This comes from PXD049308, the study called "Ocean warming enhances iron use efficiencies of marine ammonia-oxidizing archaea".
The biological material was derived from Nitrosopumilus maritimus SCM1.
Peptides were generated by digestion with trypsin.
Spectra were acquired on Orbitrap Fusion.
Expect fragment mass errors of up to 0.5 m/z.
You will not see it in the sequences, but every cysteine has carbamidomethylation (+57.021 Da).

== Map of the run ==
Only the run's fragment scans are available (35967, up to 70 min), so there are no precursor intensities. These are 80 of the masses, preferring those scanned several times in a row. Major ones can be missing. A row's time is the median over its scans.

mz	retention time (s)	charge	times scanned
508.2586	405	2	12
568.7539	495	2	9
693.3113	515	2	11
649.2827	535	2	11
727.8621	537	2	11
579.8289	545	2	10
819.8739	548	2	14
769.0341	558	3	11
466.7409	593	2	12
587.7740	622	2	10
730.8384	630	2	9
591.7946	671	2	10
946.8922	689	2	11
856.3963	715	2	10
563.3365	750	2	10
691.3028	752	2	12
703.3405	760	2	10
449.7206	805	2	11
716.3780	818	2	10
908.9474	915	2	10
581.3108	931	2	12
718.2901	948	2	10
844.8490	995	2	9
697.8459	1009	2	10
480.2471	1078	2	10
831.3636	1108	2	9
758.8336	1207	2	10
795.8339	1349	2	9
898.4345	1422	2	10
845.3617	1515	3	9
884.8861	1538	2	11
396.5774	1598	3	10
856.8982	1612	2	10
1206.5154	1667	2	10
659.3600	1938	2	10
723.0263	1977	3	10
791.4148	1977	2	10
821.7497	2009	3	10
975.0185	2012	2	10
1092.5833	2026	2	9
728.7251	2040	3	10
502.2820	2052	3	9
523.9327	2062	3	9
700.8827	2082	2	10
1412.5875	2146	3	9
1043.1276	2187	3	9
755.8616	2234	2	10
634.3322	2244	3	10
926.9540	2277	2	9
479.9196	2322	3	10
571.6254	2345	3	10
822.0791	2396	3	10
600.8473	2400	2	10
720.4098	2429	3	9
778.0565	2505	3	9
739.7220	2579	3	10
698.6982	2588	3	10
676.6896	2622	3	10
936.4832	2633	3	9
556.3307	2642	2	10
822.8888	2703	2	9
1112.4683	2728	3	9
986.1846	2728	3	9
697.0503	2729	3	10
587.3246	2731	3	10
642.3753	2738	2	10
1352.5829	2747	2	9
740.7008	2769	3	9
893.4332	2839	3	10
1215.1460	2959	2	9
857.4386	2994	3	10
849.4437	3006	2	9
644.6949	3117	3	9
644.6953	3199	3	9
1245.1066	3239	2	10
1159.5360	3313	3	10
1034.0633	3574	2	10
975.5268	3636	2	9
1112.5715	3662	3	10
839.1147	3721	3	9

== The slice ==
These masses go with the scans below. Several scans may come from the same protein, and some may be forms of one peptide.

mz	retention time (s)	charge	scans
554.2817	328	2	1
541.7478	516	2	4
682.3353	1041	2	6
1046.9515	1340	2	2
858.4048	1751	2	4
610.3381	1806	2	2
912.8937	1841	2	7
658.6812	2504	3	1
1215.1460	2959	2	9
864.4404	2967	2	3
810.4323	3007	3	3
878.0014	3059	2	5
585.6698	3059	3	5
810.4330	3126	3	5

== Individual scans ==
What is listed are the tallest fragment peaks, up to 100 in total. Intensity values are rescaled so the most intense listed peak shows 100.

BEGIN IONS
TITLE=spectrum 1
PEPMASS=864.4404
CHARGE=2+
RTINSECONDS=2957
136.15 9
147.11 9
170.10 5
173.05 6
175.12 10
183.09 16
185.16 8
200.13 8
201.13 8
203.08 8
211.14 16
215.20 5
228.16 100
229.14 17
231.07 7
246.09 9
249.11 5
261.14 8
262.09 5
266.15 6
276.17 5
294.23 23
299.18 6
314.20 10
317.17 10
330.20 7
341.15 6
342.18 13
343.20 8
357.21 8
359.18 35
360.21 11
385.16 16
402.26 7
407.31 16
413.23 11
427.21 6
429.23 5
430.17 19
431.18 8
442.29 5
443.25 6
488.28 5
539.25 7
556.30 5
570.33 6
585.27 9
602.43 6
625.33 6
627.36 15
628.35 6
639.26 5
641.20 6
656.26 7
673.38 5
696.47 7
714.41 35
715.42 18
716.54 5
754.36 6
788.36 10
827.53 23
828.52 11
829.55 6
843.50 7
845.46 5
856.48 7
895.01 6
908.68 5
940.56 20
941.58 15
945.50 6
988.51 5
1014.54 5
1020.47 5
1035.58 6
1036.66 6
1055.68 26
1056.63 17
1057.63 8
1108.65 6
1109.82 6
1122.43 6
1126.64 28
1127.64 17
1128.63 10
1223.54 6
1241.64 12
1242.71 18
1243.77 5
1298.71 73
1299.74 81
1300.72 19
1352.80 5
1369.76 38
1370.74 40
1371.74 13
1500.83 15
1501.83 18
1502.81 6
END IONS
Assigned peaks: 136.15 immonium Y, 147.11 y1, 200.13 a2, 211.14 b2-NH3, 228.16 b2, 276.17 y2-H2O, 294.23 y2, 341.15 b3-H2O, 342.18 b3-NH3, 359.18 b3, 360.21 b3 isotope, 402.26 a4, 407.31 y3, 413.23 b4-NH3, 430.17 b4, 570.33 y4, 585.27 b6-NH3, 602.43 b6, 627.36 y5, 628.35 y5 isotope, 656.26 b7-NH3, 673.38 b7, 696.47 y6-H2O, 714.41 y6, 715.42 y6 isotope, 788.36 b8, 827.53 y7, 828.52 y7 isotope, 940.56 y8, 1014.54 b10, 1055.68 y9, 1056.63 y9 isotope, 1108.65 y10-H2O, 1126.64 y10, 1127.64 y10 isotope, 1241.64 y11, 1298.71 y12, 1352.80 y13-NH3, 1369.76 y13, 1370.74 y13 isotope, 1500.83 y14
Peptide: LNMAGDADLLSGYIFK (confidence 0.99)

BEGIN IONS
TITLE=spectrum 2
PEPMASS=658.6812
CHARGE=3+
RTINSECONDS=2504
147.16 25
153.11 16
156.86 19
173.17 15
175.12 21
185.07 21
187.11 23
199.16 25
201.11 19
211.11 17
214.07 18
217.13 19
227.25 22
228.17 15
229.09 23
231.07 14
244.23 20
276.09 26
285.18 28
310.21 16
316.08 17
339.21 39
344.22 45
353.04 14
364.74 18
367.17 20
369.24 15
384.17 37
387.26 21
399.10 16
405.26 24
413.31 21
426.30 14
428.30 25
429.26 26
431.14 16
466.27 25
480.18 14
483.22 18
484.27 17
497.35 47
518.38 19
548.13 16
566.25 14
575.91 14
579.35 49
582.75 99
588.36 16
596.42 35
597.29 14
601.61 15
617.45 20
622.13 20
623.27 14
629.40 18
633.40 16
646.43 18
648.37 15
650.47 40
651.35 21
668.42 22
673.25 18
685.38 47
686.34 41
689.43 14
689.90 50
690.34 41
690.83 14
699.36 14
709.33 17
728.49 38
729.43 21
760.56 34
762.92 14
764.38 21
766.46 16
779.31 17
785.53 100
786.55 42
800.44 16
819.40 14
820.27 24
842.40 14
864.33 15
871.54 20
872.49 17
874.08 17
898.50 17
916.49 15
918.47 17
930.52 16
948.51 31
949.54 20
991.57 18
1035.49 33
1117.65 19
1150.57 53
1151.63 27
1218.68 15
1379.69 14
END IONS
Assigned peaks: 147.16 y1, 153.11 b2-H2O, 276.09 y2, 285.18 b3, 364.74 y6^2, 367.17 b4-NH3, 384.17 b4, 405.26 y3, 497.35 b5, 518.38 y4 or y9^2, 575.91 y10^2, 579.35 b6-NH3, 596.42 b6, 597.29 b6 isotope, 689.90 y12^2, 728.49 y6, 729.43 y6 isotope, 785.53 y7 or b15^2, 930.52 y8-H2O, 948.51 y8, 949.54 y8 isotope, 1035.49 y9, 1150.57 y10, 1151.63 y10 isotope
Peptide: LGNVLVPMDSYGPLIEEK (confidence 0.99)

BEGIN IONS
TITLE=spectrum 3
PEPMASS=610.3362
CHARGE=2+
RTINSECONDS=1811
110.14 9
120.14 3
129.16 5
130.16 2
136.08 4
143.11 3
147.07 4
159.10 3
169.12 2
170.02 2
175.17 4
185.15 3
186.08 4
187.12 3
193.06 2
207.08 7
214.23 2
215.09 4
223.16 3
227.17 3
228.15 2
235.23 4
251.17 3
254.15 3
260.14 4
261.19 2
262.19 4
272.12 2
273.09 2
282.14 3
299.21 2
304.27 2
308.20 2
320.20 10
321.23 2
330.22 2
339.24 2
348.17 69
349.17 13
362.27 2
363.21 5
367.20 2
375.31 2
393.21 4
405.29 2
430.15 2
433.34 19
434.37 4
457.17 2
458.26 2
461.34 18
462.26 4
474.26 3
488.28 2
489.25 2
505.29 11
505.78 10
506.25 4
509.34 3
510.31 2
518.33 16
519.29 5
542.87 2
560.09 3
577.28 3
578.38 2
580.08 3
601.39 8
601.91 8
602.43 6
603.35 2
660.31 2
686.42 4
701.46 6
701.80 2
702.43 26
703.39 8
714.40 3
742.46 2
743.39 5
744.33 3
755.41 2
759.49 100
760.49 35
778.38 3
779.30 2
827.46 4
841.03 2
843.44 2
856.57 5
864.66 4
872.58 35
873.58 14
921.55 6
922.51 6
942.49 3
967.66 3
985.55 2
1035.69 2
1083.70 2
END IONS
Assigned peaks: 110.14 immonium H, 175.17 y1, 262.19 y2, 320.20 a3, 330.22 b3-H2O, 348.17 b3, 393.21 y3, 433.34 a4, 461.34 b4, 462.26 b4 isotope, 488.28 y4-H2O, 489.25 y4-NH3, 505.29 y9^2, 518.33 b5, 519.29 b5 isotope, 601.39 p-H2O^2, 702.43 y6, 703.39 y6 isotope, 714.40 b7, 742.46 y7-NH3, 759.49 y7, 760.49 y7 isotope, 827.46 b8, 872.58 y8, 873.58 y8 isotope
Peptide: (pyro)-QVHIGPVLMSR (confidence 0.99)

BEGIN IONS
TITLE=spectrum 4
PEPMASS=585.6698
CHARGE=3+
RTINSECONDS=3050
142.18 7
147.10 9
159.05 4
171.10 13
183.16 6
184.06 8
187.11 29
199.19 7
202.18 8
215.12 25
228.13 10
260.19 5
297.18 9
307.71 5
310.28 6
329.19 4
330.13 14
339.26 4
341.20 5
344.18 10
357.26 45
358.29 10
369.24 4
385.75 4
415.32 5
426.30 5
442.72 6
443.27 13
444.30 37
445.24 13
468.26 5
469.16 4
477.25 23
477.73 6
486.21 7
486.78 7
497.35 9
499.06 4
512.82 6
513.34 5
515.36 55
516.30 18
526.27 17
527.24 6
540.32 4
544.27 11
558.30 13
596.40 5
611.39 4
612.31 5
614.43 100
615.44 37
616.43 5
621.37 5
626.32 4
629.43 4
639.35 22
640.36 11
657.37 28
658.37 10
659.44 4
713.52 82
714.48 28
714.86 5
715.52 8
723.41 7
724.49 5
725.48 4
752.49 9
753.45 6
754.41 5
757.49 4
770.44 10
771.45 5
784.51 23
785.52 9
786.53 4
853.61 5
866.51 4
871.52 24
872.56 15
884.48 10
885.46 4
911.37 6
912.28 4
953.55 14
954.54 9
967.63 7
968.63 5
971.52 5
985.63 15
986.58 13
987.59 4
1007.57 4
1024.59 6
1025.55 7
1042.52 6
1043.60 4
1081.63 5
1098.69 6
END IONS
Assigned peaks: 147.10 y1, 187.11 a2, 215.12 b2, 260.19 y2, 339.26 y3-H2O, 357.26 y3, 358.29 y3 isotope, 426.30 y4-H2O, 442.72 b8^2, 443.27 b4, 444.30 y4, 445.24 y4 isotope, 477.25 b9-H2O^2, 497.35 y5-H2O, 515.36 y5, 516.30 y5 isotope, 540.32 b5-H2O, 558.30 b5, 596.40 y6-H2O, 614.43 y6, 615.44 y6 isotope, 639.35 b6-H2O, 640.36 b6-H2O isotope, 657.37 b6, 658.37 b6 isotope, 713.52 y7, 752.49 b7-H2O, 753.45 b7-H2O isotope, 770.44 b7, 771.45 b7 isotope, 784.51 y8, 785.52 y8 isotope, 866.51 b8-H2O, 871.52 y9, 872.56 y9 isotope, 884.48 b8, 885.46 b8 isotope, 953.55 b9-H2O, 954.54 b9-H2O isotope, 971.52 b9, 985.63 y10, 1024.59 b10-H2O, 1042.52 b10, 1043.60 b10 isotope, 1098.69 y11
Peptide: ITIDDVLNSAVVASPLK (confidence 0.99)

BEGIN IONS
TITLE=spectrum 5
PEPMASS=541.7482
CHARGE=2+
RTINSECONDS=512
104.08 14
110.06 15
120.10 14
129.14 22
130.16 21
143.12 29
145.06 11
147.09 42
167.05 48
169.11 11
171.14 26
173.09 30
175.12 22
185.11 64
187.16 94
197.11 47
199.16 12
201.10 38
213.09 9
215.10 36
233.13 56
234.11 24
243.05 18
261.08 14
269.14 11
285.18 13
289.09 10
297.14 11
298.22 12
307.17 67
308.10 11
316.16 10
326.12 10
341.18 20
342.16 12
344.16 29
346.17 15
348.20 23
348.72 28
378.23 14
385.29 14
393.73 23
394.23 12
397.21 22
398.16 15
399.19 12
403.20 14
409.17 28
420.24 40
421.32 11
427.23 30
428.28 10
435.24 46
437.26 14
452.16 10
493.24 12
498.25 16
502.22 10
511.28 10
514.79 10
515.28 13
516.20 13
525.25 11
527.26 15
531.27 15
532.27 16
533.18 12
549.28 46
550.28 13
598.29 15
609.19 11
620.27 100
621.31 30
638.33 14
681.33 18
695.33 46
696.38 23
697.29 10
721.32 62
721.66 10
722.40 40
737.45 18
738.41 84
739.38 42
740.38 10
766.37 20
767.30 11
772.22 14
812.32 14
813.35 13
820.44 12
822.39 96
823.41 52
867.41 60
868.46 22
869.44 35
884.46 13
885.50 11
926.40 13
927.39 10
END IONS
Assigned peaks: 104.08 immonium M, 147.09 y1, 233.13 a2, 243.05 b2-H2O, 261.08 b2, 289.09 y2-H2O, 307.17 y2, 344.16 b3-H2O, 420.24 y3, 421.32 y3 isotope, 516.20 b5-H2O, 531.27 y4-H2O, 549.28 y4, 550.28 y4 isotope, 620.27 y5, 621.31 y5 isotope, 721.32 y6, 822.39 y7, 823.41 y7 isotope
Peptide: EMTTAEICK (confidence 0.99)

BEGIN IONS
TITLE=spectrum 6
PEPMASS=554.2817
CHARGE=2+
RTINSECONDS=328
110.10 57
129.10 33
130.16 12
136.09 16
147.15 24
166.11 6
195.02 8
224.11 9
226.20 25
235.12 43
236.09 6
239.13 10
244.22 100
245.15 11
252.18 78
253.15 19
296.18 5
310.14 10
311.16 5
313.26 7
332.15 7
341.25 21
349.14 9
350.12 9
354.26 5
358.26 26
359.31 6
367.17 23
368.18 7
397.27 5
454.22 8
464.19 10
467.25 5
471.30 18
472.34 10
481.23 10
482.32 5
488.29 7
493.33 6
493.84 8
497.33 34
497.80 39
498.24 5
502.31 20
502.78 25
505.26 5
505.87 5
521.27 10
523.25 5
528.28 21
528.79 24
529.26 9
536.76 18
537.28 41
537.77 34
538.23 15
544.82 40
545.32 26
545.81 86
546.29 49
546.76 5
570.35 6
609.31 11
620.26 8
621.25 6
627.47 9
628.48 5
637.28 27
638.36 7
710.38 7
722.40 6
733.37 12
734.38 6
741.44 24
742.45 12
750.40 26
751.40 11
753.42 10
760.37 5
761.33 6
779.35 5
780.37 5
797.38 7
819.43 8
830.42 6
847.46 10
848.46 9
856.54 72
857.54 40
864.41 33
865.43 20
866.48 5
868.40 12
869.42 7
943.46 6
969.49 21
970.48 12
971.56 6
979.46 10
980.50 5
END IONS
Assigned peaks: 110.10 immonium H, 129.10 y1-H2O, 147.15 y1, 224.11 a2, 226.20 y2-H2O, 235.12 b2-NH3, 244.22 y2, 252.18 b2, 341.25 y3-NH3, 349.14 b3-H2O, 350.12 b3-NH3, 358.26 y3, 359.31 y3 isotope, 367.17 b3, 368.18 b3 isotope, 454.22 y4-NH3, 464.19 b4-NH3, 471.30 y4, 481.23 b4, 497.33 y9^2, 521.27 b5-NH3, 544.82 p-H2O^2, 570.35 y5, 620.26 b6-NH3, 627.47 y6, 628.48 y6 isotope, 637.28 b6, 638.36 b6 isotope, 722.40 a7, 733.37 b7-NH3, 734.38 b7-NH3 isotope, 741.44 y7, 742.45 y7 isotope, 750.40 b7, 751.40 b7 isotope, 847.46 b8-NH3, 856.54 y8, 857.54 y8 isotope, 864.41 b8, 865.43 b8 isotope, 943.46 b9-H2O
Peptide: NHDNGVLNPK (confidence 0.99)

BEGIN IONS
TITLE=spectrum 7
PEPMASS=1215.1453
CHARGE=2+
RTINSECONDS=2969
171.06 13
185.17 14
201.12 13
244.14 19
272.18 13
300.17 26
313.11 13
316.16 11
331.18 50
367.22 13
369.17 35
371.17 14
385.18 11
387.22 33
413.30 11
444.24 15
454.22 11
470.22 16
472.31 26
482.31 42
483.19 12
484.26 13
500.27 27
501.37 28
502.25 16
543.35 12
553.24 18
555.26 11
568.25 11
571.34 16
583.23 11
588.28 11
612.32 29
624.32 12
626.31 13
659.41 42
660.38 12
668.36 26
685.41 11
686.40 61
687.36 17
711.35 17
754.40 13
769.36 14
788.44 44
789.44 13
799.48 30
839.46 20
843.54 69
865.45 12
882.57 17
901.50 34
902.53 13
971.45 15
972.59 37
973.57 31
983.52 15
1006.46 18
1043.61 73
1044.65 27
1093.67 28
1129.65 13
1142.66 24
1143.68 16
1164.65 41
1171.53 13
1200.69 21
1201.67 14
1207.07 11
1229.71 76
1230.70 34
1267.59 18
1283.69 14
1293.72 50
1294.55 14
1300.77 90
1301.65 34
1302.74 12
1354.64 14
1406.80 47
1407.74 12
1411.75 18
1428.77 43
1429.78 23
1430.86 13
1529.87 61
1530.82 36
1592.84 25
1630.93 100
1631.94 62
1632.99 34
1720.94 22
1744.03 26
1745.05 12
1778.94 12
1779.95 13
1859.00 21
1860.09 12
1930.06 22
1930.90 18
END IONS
Assigned peaks: 185.17 b2, 244.14 y2, 272.18 a3, 300.17 b3, 331.18 y3, 369.17 b4-H2O, 387.22 b4, 444.24 y4, 472.31 a5, 482.31 b5-H2O, 483.19 b5-H2O isotope, 500.27 b5, 501.37 y5, 543.35 a6, 553.24 b6-H2O, 571.34 b6, 659.41 y7, 660.38 y7 isotope, 668.36 b7-H2O, 686.40 b7, 687.36 b7 isotope, 788.44 y8, 789.44 y8 isotope, 799.48 b8, 882.57 b9-H2O, 901.50 y9, 902.53 y9 isotope, 972.59 y10, 983.52 b10-H2O, 1043.61 y11, 1044.65 y11 isotope, 1129.65 b11, 1142.66 y12, 1143.68 y12 isotope, 1200.69 b12, 1201.67 b12 isotope, 1229.71 y13, 1230.70 y13 isotope, 1283.69 y14-NH3, 1300.77 y14, 1301.65 y14 isotope, 1411.75 y15-NH3, 1428.77 y15, 1429.78 y15 isotope, 1529.87 y16, 1530.82 y16 isotope, 1630.93 y17, 1631.94 y17 isotope, 1744.03 y18, 1745.05 y18 isotope, 1859.00 y19, 1860.09 y19 isotope, 1930.06 y20, 1930.90 y20 isotope
Peptide: LADSIADITTQASVAAIESAGISPK (confidence 0.99)

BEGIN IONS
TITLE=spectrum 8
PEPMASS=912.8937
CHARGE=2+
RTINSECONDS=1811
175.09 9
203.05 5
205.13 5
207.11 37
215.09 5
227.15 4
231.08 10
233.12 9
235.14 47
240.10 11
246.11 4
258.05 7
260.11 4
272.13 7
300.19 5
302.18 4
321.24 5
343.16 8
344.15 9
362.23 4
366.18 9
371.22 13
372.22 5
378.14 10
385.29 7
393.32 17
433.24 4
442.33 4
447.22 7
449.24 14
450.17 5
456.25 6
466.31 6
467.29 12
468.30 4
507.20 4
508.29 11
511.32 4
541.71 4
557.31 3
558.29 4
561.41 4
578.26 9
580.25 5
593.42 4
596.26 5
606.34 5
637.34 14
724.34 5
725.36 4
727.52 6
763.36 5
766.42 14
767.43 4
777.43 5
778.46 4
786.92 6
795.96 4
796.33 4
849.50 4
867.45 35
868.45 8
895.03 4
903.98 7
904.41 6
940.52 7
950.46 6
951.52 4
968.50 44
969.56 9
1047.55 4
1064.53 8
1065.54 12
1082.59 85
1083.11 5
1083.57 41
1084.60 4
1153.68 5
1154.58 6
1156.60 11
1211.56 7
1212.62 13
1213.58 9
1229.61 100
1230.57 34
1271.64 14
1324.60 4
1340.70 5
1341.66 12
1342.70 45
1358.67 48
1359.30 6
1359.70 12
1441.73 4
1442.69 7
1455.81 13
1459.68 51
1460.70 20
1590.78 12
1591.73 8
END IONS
Assigned peaks: 175.09 y1, 207.11 a2, 235.14 b2, 246.11 y2, 366.18 b3, 393.32 y3, 449.24 b4-H2O, 450.17 b4-H2O isotope, 467.29 b4, 468.30 b4 isotope, 508.29 y4, 578.26 b5-H2O, 596.26 b5, 637.34 y5, 766.42 y6, 767.43 y6 isotope, 795.96 y13^2, 849.50 y7-H2O, 867.45 y7, 868.45 y7 isotope, 903.98 p-H2O^2, 940.52 b8-H2O, 950.46 y8-H2O, 968.50 y8, 969.56 y8 isotope, 1064.53 y9-H2O, 1065.54 y9-NH3, 1082.59 y9, 1211.56 y10-H2O, 1212.62 y10-NH3, 1213.58 y10-NH3 isotope, 1229.61 y10, 1230.57 y10 isotope, 1340.70 y11-H2O, 1341.66 y11-NH3, 1358.67 y11, 1441.73 y12-H2O, 1442.69 y12-NH3, 1459.68 y12, 1460.70 y12 isotope, 1590.78 y13, 1591.73 y13 isotope
Peptide: AYMTEFNTTEEDFAR (confidence 0.99)

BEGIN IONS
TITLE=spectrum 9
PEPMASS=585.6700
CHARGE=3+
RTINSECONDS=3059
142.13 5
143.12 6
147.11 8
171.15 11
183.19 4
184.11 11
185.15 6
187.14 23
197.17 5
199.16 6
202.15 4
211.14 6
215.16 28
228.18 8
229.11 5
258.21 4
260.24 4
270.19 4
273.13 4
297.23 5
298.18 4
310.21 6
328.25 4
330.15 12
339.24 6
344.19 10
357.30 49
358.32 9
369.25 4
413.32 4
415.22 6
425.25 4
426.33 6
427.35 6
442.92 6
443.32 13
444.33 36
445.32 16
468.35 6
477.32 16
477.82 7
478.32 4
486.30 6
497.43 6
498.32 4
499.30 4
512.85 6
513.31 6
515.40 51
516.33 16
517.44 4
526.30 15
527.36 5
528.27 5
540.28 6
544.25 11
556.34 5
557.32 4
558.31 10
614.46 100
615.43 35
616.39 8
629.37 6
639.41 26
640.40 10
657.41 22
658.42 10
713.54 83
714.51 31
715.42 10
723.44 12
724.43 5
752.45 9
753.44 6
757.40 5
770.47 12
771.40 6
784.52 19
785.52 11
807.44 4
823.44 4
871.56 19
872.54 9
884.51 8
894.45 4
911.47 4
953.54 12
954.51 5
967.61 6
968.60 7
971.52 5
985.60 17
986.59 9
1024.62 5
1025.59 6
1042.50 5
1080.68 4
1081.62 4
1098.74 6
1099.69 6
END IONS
The same precursor as scan 4 and at about the same time. The peaks in common include scan 4's y4, y5, y6, y7, y8, y9, y10 and y11.
Assigned peaks: 147.11 y1, 187.14 a2, 197.17 b2-H2O, 215.16 b2, 260.24 y2, 310.21 b3-H2O, 328.25 b3, 339.24 y3-H2O, 357.30 y3, 358.32 y3 isotope, 425.25 b4-H2O, 426.33 y4-H2O, 443.32 b4, 444.33 y4, 477.32 b9-H2O^2, 486.30 b9^2, 515.40 y5, 516.33 y5 isotope, 540.28 b5-H2O, 558.31 b5, 614.46 y6, 615.43 y6 isotope, 639.41 b6-H2O, 640.40 b6-H2O isotope, 657.41 b6, 658.42 b6 isotope, 713.54 y7, 752.45 b7-H2O, 770.47 b7, 771.40 b7 isotope, 784.52 y8, 785.52 y8 isotope, 871.56 y9, 872.54 y9 isotope, 884.51 b8, 953.54 b9-H2O, 971.52 b9, 985.60 y10, 986.59 y10 isotope, 1024.62 b10-H2O, 1042.50 b10, 1098.74 y11
Peptide: ITIDDVLNSAVVASPLK (confidence 0.99)

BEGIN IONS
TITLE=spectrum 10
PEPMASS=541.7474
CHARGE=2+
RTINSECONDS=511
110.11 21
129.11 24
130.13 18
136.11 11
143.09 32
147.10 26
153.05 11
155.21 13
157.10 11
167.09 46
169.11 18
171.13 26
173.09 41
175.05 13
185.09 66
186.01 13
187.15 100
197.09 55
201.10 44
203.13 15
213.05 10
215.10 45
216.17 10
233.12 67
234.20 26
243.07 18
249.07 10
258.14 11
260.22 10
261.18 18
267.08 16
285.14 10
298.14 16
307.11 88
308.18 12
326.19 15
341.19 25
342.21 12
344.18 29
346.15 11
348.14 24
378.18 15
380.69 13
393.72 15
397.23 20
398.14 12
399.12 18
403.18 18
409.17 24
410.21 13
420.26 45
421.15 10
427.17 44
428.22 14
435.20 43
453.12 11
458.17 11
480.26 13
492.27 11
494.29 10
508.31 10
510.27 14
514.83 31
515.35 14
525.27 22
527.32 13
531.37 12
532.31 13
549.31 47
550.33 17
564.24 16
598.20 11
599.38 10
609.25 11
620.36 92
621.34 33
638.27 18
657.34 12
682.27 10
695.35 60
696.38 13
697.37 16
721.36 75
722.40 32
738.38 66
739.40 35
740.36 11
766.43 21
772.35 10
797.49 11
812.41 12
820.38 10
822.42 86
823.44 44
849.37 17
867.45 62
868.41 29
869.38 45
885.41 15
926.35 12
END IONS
The same precursor as scan 5 and at about the same time. Recurring here: scan 5's b2, y1, y2, y3, y4, y5, y6 and y7.
Assigned peaks: 129.11 y1-H2O, 147.10 y1, 233.12 a2, 243.07 b2-H2O, 261.18 b2, 307.11 y2, 344.18 b3-H2O, 420.26 y3, 421.15 y3 isotope, 549.31 y4, 550.33 y4 isotope, 620.36 y5, 621.34 y5 isotope, 721.36 y6, 722.40 y6 isotope, 822.42 y7, 823.44 y7 isotope
Peptide: EMTTAEICK (confidence 0.99)

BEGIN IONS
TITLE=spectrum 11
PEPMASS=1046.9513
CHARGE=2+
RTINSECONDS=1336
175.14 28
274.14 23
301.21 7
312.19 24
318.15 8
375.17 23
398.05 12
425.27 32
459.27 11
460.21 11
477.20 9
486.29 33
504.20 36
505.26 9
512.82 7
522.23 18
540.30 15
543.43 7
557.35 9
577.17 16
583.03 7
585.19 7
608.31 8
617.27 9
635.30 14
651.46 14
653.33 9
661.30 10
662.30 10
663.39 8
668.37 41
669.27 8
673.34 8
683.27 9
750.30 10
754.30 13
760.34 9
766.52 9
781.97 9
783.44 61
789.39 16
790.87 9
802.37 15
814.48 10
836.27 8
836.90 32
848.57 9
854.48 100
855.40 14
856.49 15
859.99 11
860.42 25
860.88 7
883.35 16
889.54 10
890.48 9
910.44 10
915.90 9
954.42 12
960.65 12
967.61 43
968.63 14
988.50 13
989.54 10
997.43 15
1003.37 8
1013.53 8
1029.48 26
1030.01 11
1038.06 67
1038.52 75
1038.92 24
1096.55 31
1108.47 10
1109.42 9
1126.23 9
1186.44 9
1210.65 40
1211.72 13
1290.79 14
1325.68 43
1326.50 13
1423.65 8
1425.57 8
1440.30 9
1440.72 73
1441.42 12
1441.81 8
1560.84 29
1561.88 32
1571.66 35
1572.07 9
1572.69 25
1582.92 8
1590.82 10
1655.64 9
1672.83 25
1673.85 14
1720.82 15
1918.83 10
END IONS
Assigned peaks: 175.14 y1, 274.14 b3, 312.19 y2, 425.27 y3, 504.20 b5-H2O, 505.26 b5-H2O isotope, 522.23 b5, 540.30 y4, 635.30 b6-H2O, 651.46 y5-NH3, 653.33 b6, 668.37 y5, 669.27 y5 isotope, 750.30 b7-H2O, 783.44 y6, 836.90 y14^2, 854.48 y7, 883.35 b8, 910.44 y15^2, 967.61 y8, 968.63 y8 isotope, 997.43 b9, 1038.06 p-H2O^2, 1096.55 y9, 1108.47 b10-H2O, 1210.65 y10, 1211.72 y10 isotope, 1325.68 y11, 1326.50 y11 isotope, 1423.65 y12-NH3, 1425.57 b13, 1440.72 y12, 1571.66 y13, 1672.83 y14, 1673.85 y14 isotope, 1918.83 b17
Peptide: EGSFTMDDNELADQDIHR (confidence 0.99)

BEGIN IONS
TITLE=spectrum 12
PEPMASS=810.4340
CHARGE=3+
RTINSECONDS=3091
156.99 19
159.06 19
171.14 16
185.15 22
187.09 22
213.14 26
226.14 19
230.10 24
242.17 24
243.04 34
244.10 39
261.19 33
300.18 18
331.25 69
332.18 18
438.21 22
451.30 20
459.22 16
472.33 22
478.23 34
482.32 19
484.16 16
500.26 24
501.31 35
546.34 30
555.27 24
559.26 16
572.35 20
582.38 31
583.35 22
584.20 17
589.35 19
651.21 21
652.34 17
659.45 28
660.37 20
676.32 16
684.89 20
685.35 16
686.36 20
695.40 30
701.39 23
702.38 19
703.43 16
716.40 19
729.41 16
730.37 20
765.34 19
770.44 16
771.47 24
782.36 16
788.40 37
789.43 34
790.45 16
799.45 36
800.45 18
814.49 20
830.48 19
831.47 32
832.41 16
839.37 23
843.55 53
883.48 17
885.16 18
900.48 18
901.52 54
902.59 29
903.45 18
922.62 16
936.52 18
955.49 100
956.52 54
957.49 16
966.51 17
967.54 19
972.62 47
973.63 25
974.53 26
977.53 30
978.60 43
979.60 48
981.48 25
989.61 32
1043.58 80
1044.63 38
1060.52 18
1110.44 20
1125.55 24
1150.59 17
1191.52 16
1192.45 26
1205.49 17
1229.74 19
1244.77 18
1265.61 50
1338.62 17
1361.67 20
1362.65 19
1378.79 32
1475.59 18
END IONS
The same neutral mass as scan 7, at another charge, but 2 min later. The peaks in common include scan 7's y3, y5, y7, y8, y9, y10, y11 and y13.
Assigned peaks: 185.15 b2, 226.14 y2-H2O, 244.10 y2, 300.18 b3, 331.25 y3, 472.33 a5, 482.32 b5-H2O, 500.26 b5, 501.31 y5, 555.27 y6-NH3, 572.35 y6, 651.21 y14^2, 659.45 y7, 684.89 b14-H2O^2, 686.36 b7, 729.41 b15^2, 765.34 y16^2 or b16^2, 770.44 y8-H2O, 771.47 a8 or y8-NH3, 788.40 y8, 799.45 b8, 800.45 b8 isotope, 883.48 y9-H2O or b9-NH3, 900.48 b9, 901.52 y9, 902.59 y9 isotope, 972.62 y10, 973.63 y10 isotope, 1043.58 y11, 1044.63 y11 isotope, 1229.74 y13
Peptide: LADSIADITTQASVAAIESAGISPK (confidence 0.99)

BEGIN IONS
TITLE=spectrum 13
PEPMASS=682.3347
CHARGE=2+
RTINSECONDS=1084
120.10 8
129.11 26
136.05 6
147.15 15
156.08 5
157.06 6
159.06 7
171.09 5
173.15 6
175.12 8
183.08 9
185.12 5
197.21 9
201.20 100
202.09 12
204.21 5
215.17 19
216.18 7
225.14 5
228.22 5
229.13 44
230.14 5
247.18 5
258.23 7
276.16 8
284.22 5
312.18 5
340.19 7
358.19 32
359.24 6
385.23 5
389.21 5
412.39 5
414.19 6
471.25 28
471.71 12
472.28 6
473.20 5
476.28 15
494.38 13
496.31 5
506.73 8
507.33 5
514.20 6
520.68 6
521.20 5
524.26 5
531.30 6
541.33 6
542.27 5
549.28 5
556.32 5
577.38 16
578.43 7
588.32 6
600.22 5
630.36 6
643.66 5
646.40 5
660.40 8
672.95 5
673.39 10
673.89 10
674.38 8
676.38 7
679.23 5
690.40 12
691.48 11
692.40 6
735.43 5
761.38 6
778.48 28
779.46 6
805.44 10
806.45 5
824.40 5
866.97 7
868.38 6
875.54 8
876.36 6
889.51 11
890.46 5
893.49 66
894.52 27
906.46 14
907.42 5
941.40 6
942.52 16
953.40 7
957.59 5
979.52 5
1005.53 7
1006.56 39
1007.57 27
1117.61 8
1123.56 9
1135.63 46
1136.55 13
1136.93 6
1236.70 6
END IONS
Assigned peaks: 129.11 y1-H2O, 147.15 y1, 201.20 a2, 229.13 b2, 258.23 y2-H2O, 276.16 y2, 340.19 b3-H2O, 358.19 b3, 359.24 b3 isotope, 389.21 y3, 471.25 b4, 476.28 y4, 577.38 y5, 578.43 y5 isotope, 761.38 y7-NH3, 778.48 y7, 779.46 y7 isotope, 875.54 y8-H2O, 893.49 y8, 894.52 y8 isotope, 1006.56 y9, 1007.57 y9 isotope, 1117.61 y10-H2O, 1135.63 y10, 1136.55 y10 isotope
Peptide: DIEIDSNTSIEK (confidence 0.99)

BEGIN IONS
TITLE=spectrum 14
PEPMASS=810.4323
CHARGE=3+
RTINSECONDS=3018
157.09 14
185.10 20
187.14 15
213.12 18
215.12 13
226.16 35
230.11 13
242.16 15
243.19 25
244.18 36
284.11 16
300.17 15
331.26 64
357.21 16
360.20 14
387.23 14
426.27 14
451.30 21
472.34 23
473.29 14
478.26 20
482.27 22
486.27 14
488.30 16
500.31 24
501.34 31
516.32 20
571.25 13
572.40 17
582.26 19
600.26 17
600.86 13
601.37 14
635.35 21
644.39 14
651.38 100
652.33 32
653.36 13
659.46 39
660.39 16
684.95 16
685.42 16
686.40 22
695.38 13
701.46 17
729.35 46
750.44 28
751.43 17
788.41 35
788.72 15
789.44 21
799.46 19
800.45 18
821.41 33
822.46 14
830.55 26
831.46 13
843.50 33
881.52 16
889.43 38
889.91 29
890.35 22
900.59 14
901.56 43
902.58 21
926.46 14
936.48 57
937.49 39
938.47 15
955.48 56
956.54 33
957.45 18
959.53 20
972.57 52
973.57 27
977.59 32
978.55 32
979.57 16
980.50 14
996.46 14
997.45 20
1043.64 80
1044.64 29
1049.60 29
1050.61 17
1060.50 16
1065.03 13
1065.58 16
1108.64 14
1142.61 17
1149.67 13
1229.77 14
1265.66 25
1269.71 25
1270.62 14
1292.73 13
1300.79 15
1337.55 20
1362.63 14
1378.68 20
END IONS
The same neutral mass as scan 7, at another charge. Shared peaks include that scan's y5, y7, y8, y9, y10, y11, y13 and y14.
Assigned peaks: 185.10 b2, 226.16 y2-H2O, 244.18 y2, 300.17 b3, 331.26 y3, 387.23 b4, 426.27 y4-H2O, 472.34 a5, 482.27 b5-H2O, 500.31 b5, 501.34 y5, 572.40 y6, 600.86 b12^2, 644.39 b13^2, 659.46 y7, 660.39 y7 isotope, 686.40 b7, 729.35 b15^2, 788.41 y8, 799.46 b8, 821.41 b17^2, 900.59 b9, 901.56 y9, 902.58 y9 isotope, 972.57 y10, 973.57 y10 isotope, 1043.64 y11, 1044.64 y11 isotope, 1065.58 y22^2, 1229.77 y13, 1269.71 b13-H2O, 1270.62 b13-H2O isotope, 1300.79 y14
Peptide: LADSIADITTQASVAAIESAGISPK (confidence 0.99)

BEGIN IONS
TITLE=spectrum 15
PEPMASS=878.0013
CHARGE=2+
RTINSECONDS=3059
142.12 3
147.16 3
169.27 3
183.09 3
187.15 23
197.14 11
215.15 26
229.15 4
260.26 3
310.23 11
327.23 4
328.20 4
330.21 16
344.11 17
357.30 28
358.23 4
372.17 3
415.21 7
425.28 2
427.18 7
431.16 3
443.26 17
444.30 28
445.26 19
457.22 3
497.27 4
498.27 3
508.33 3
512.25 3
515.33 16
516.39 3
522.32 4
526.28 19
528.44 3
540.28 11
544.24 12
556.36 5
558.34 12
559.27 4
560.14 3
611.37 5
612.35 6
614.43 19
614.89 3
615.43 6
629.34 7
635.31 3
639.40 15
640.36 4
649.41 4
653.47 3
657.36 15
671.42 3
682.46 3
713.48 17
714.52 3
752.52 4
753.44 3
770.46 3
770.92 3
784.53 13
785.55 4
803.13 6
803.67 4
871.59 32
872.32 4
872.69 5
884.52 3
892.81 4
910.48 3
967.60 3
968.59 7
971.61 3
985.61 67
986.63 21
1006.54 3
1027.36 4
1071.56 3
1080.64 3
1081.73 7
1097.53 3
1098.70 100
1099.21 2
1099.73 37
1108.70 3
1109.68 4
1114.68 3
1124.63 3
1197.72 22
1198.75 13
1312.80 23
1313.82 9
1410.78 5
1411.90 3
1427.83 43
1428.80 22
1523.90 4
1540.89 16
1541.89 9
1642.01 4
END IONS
The same neutral mass as scan 9, at another charge and at about the same time. The peaks in common include that scan's y4, y5, y6, y7, y8, y9, y10 and y11.
Assigned peaks: 147.16 y1, 187.15 a2, 197.14 b2-H2O, 215.15 b2, 260.26 y2, 310.23 b3-H2O, 328.20 b3, 357.30 y3, 358.23 y3 isotope, 415.21 a4, 425.28 b4-H2O, 443.26 b4, 444.30 y4, 497.27 y5-H2O, 515.33 y5, 516.39 y5 isotope, 540.28 b5-H2O, 558.34 b5, 559.27 b5 isotope, 614.43 y6, 629.34 a6, 639.40 b6-H2O, 657.36 b6, 713.48 y7, 752.52 b7-H2O, 770.46 b7, 770.92 y15^2, 784.53 y8, 785.55 y8 isotope, 871.59 y9, 884.52 b8, 967.60 y10-H2O, 968.59 y10-NH3, 971.61 b9, 985.61 y10, 986.63 y10 isotope, 1080.64 y11-H2O, 1081.73 y11-NH3, 1098.70 y11, 1124.63 b11-NH3, 1197.72 y12, 1198.75 y12 isotope, 1312.80 y13, 1313.82 y13 isotope, 1410.78 y14-NH3, 1411.90 y14-NH3 isotope, 1427.83 y14, 1428.80 y14 isotope, 1523.90 y15-NH3, 1540.89 y15, 1541.89 y15 isotope, 1642.01 y16
Peptide: ITIDDVLNSAVVASPLK (confidence 0.99)

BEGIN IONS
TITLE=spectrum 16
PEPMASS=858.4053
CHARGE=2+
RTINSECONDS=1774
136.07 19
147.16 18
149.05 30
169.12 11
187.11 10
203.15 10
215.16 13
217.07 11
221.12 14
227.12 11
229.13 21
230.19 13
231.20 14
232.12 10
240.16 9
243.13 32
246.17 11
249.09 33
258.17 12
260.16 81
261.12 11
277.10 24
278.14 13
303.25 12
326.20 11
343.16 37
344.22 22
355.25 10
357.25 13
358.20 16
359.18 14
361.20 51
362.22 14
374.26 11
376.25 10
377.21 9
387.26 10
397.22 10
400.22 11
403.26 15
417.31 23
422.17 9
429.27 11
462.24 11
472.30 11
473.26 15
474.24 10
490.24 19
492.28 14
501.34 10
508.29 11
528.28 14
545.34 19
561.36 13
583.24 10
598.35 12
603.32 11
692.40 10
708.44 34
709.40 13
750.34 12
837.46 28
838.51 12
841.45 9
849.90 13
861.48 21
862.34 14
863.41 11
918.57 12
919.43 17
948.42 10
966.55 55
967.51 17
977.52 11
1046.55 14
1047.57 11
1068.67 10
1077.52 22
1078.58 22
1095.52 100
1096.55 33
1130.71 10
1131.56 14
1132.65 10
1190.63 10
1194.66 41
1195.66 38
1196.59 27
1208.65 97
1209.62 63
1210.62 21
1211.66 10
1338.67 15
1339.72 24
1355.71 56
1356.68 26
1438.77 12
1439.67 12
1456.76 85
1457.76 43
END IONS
Assigned peaks: 136.07 immonium Y, 147.16 y1, 243.13 b2-NH3, 246.17 y2, 260.16 b2, 303.25 y3, 343.16 b3-H2O, 361.20 b3, 362.22 b3 isotope, 417.31 y4, 490.24 b4-H2O, 508.29 b4, 545.34 y5, 603.32 b5-H2O, 708.44 y6, 709.40 y6 isotope, 750.34 b6, 837.46 y7, 838.51 y7 isotope, 861.48 b7-H2O, 862.34 b7-H2O isotope, 966.55 y8, 967.51 y8 isotope, 1077.52 y9-H2O, 1095.52 y9, 1096.55 y9 isotope, 1190.63 y10-H2O, 1208.65 y10, 1209.62 y10 isotope, 1338.67 y11-NH3, 1355.71 y11, 1356.68 y11 isotope, 1438.77 y12-H2O, 1439.67 y12-H2O isotope, 1456.76 y12, 1457.76 y12 isotope
Peptide: MQTFLEEEYQNGVK (confidence 0.99)

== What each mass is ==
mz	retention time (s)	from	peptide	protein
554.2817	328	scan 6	NHDNGVLNPK	Propanoyl-CoA C-acyltransferase (A9A649)
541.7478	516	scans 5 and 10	EMTTAEICK	Deoxyhypusine synthase (A9A3B5)
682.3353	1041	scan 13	DIEIDSNTSIEK	Deoxyhypusine synthase (A9A3B5)
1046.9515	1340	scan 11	EGSFTMDDNELADQDIHR	Deoxyhypusine synthase (A9A3B5)
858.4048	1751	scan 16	MQTFLEEEYQNGVK	Deoxyhypusine synthase (A9A3B5)
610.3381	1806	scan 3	(pyro)-QVHIGPVLMSR	Propanoyl-CoA C-acyltransferase (A9A649)
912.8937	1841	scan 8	AYMTEFNTTEEDFAR	Propanoyl-CoA C-acyltransferase (A9A649)
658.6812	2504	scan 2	LGNVLVPMDSYGPLIEEK	Deoxyhypusine synthase (A9A3B5)
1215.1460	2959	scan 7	LADSIADITTQASVAAIESAGISPK	Propanoyl-CoA C-acyltransferase (A9A649)
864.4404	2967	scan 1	LNMAGDADLLSGYIFK	Deoxyhypusine synthase (A9A3B5)
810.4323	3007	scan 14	LADSIADITTQASVAAIESAGISPK	Propanoyl-CoA C-acyltransferase (A9A649)
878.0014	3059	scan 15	ITIDDVLNSAVVASPLK	Propanoyl-CoA C-acyltransferase (A9A649)
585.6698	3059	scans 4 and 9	ITIDDVLNSAVVASPLK	Propanoyl-CoA C-acyltransferase (A9A649)
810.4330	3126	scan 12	LADSIADITTQASVAAIESAGISPK	Propanoyl-CoA C-acyltransferase (A9A649)

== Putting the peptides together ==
- Scans 1, 2, 5, 10, 11, 13 and 16: 6 peptides of Deoxyhypusine synthase (Nmar_0648, A9A3B5). These scans cover residues 10-21, 104-162 and 210-225 of its 313 residues.
- Scans 3, 4, 6, 7, 8, 9, 12, 14 and 15: 5 peptides of Propanoyl-CoA C-acyltransferase (Nmar_1631, A9A649). These scans cover residues 20-44, 61-71, 154-168, 173-182 and 189-205 of its 387 residues.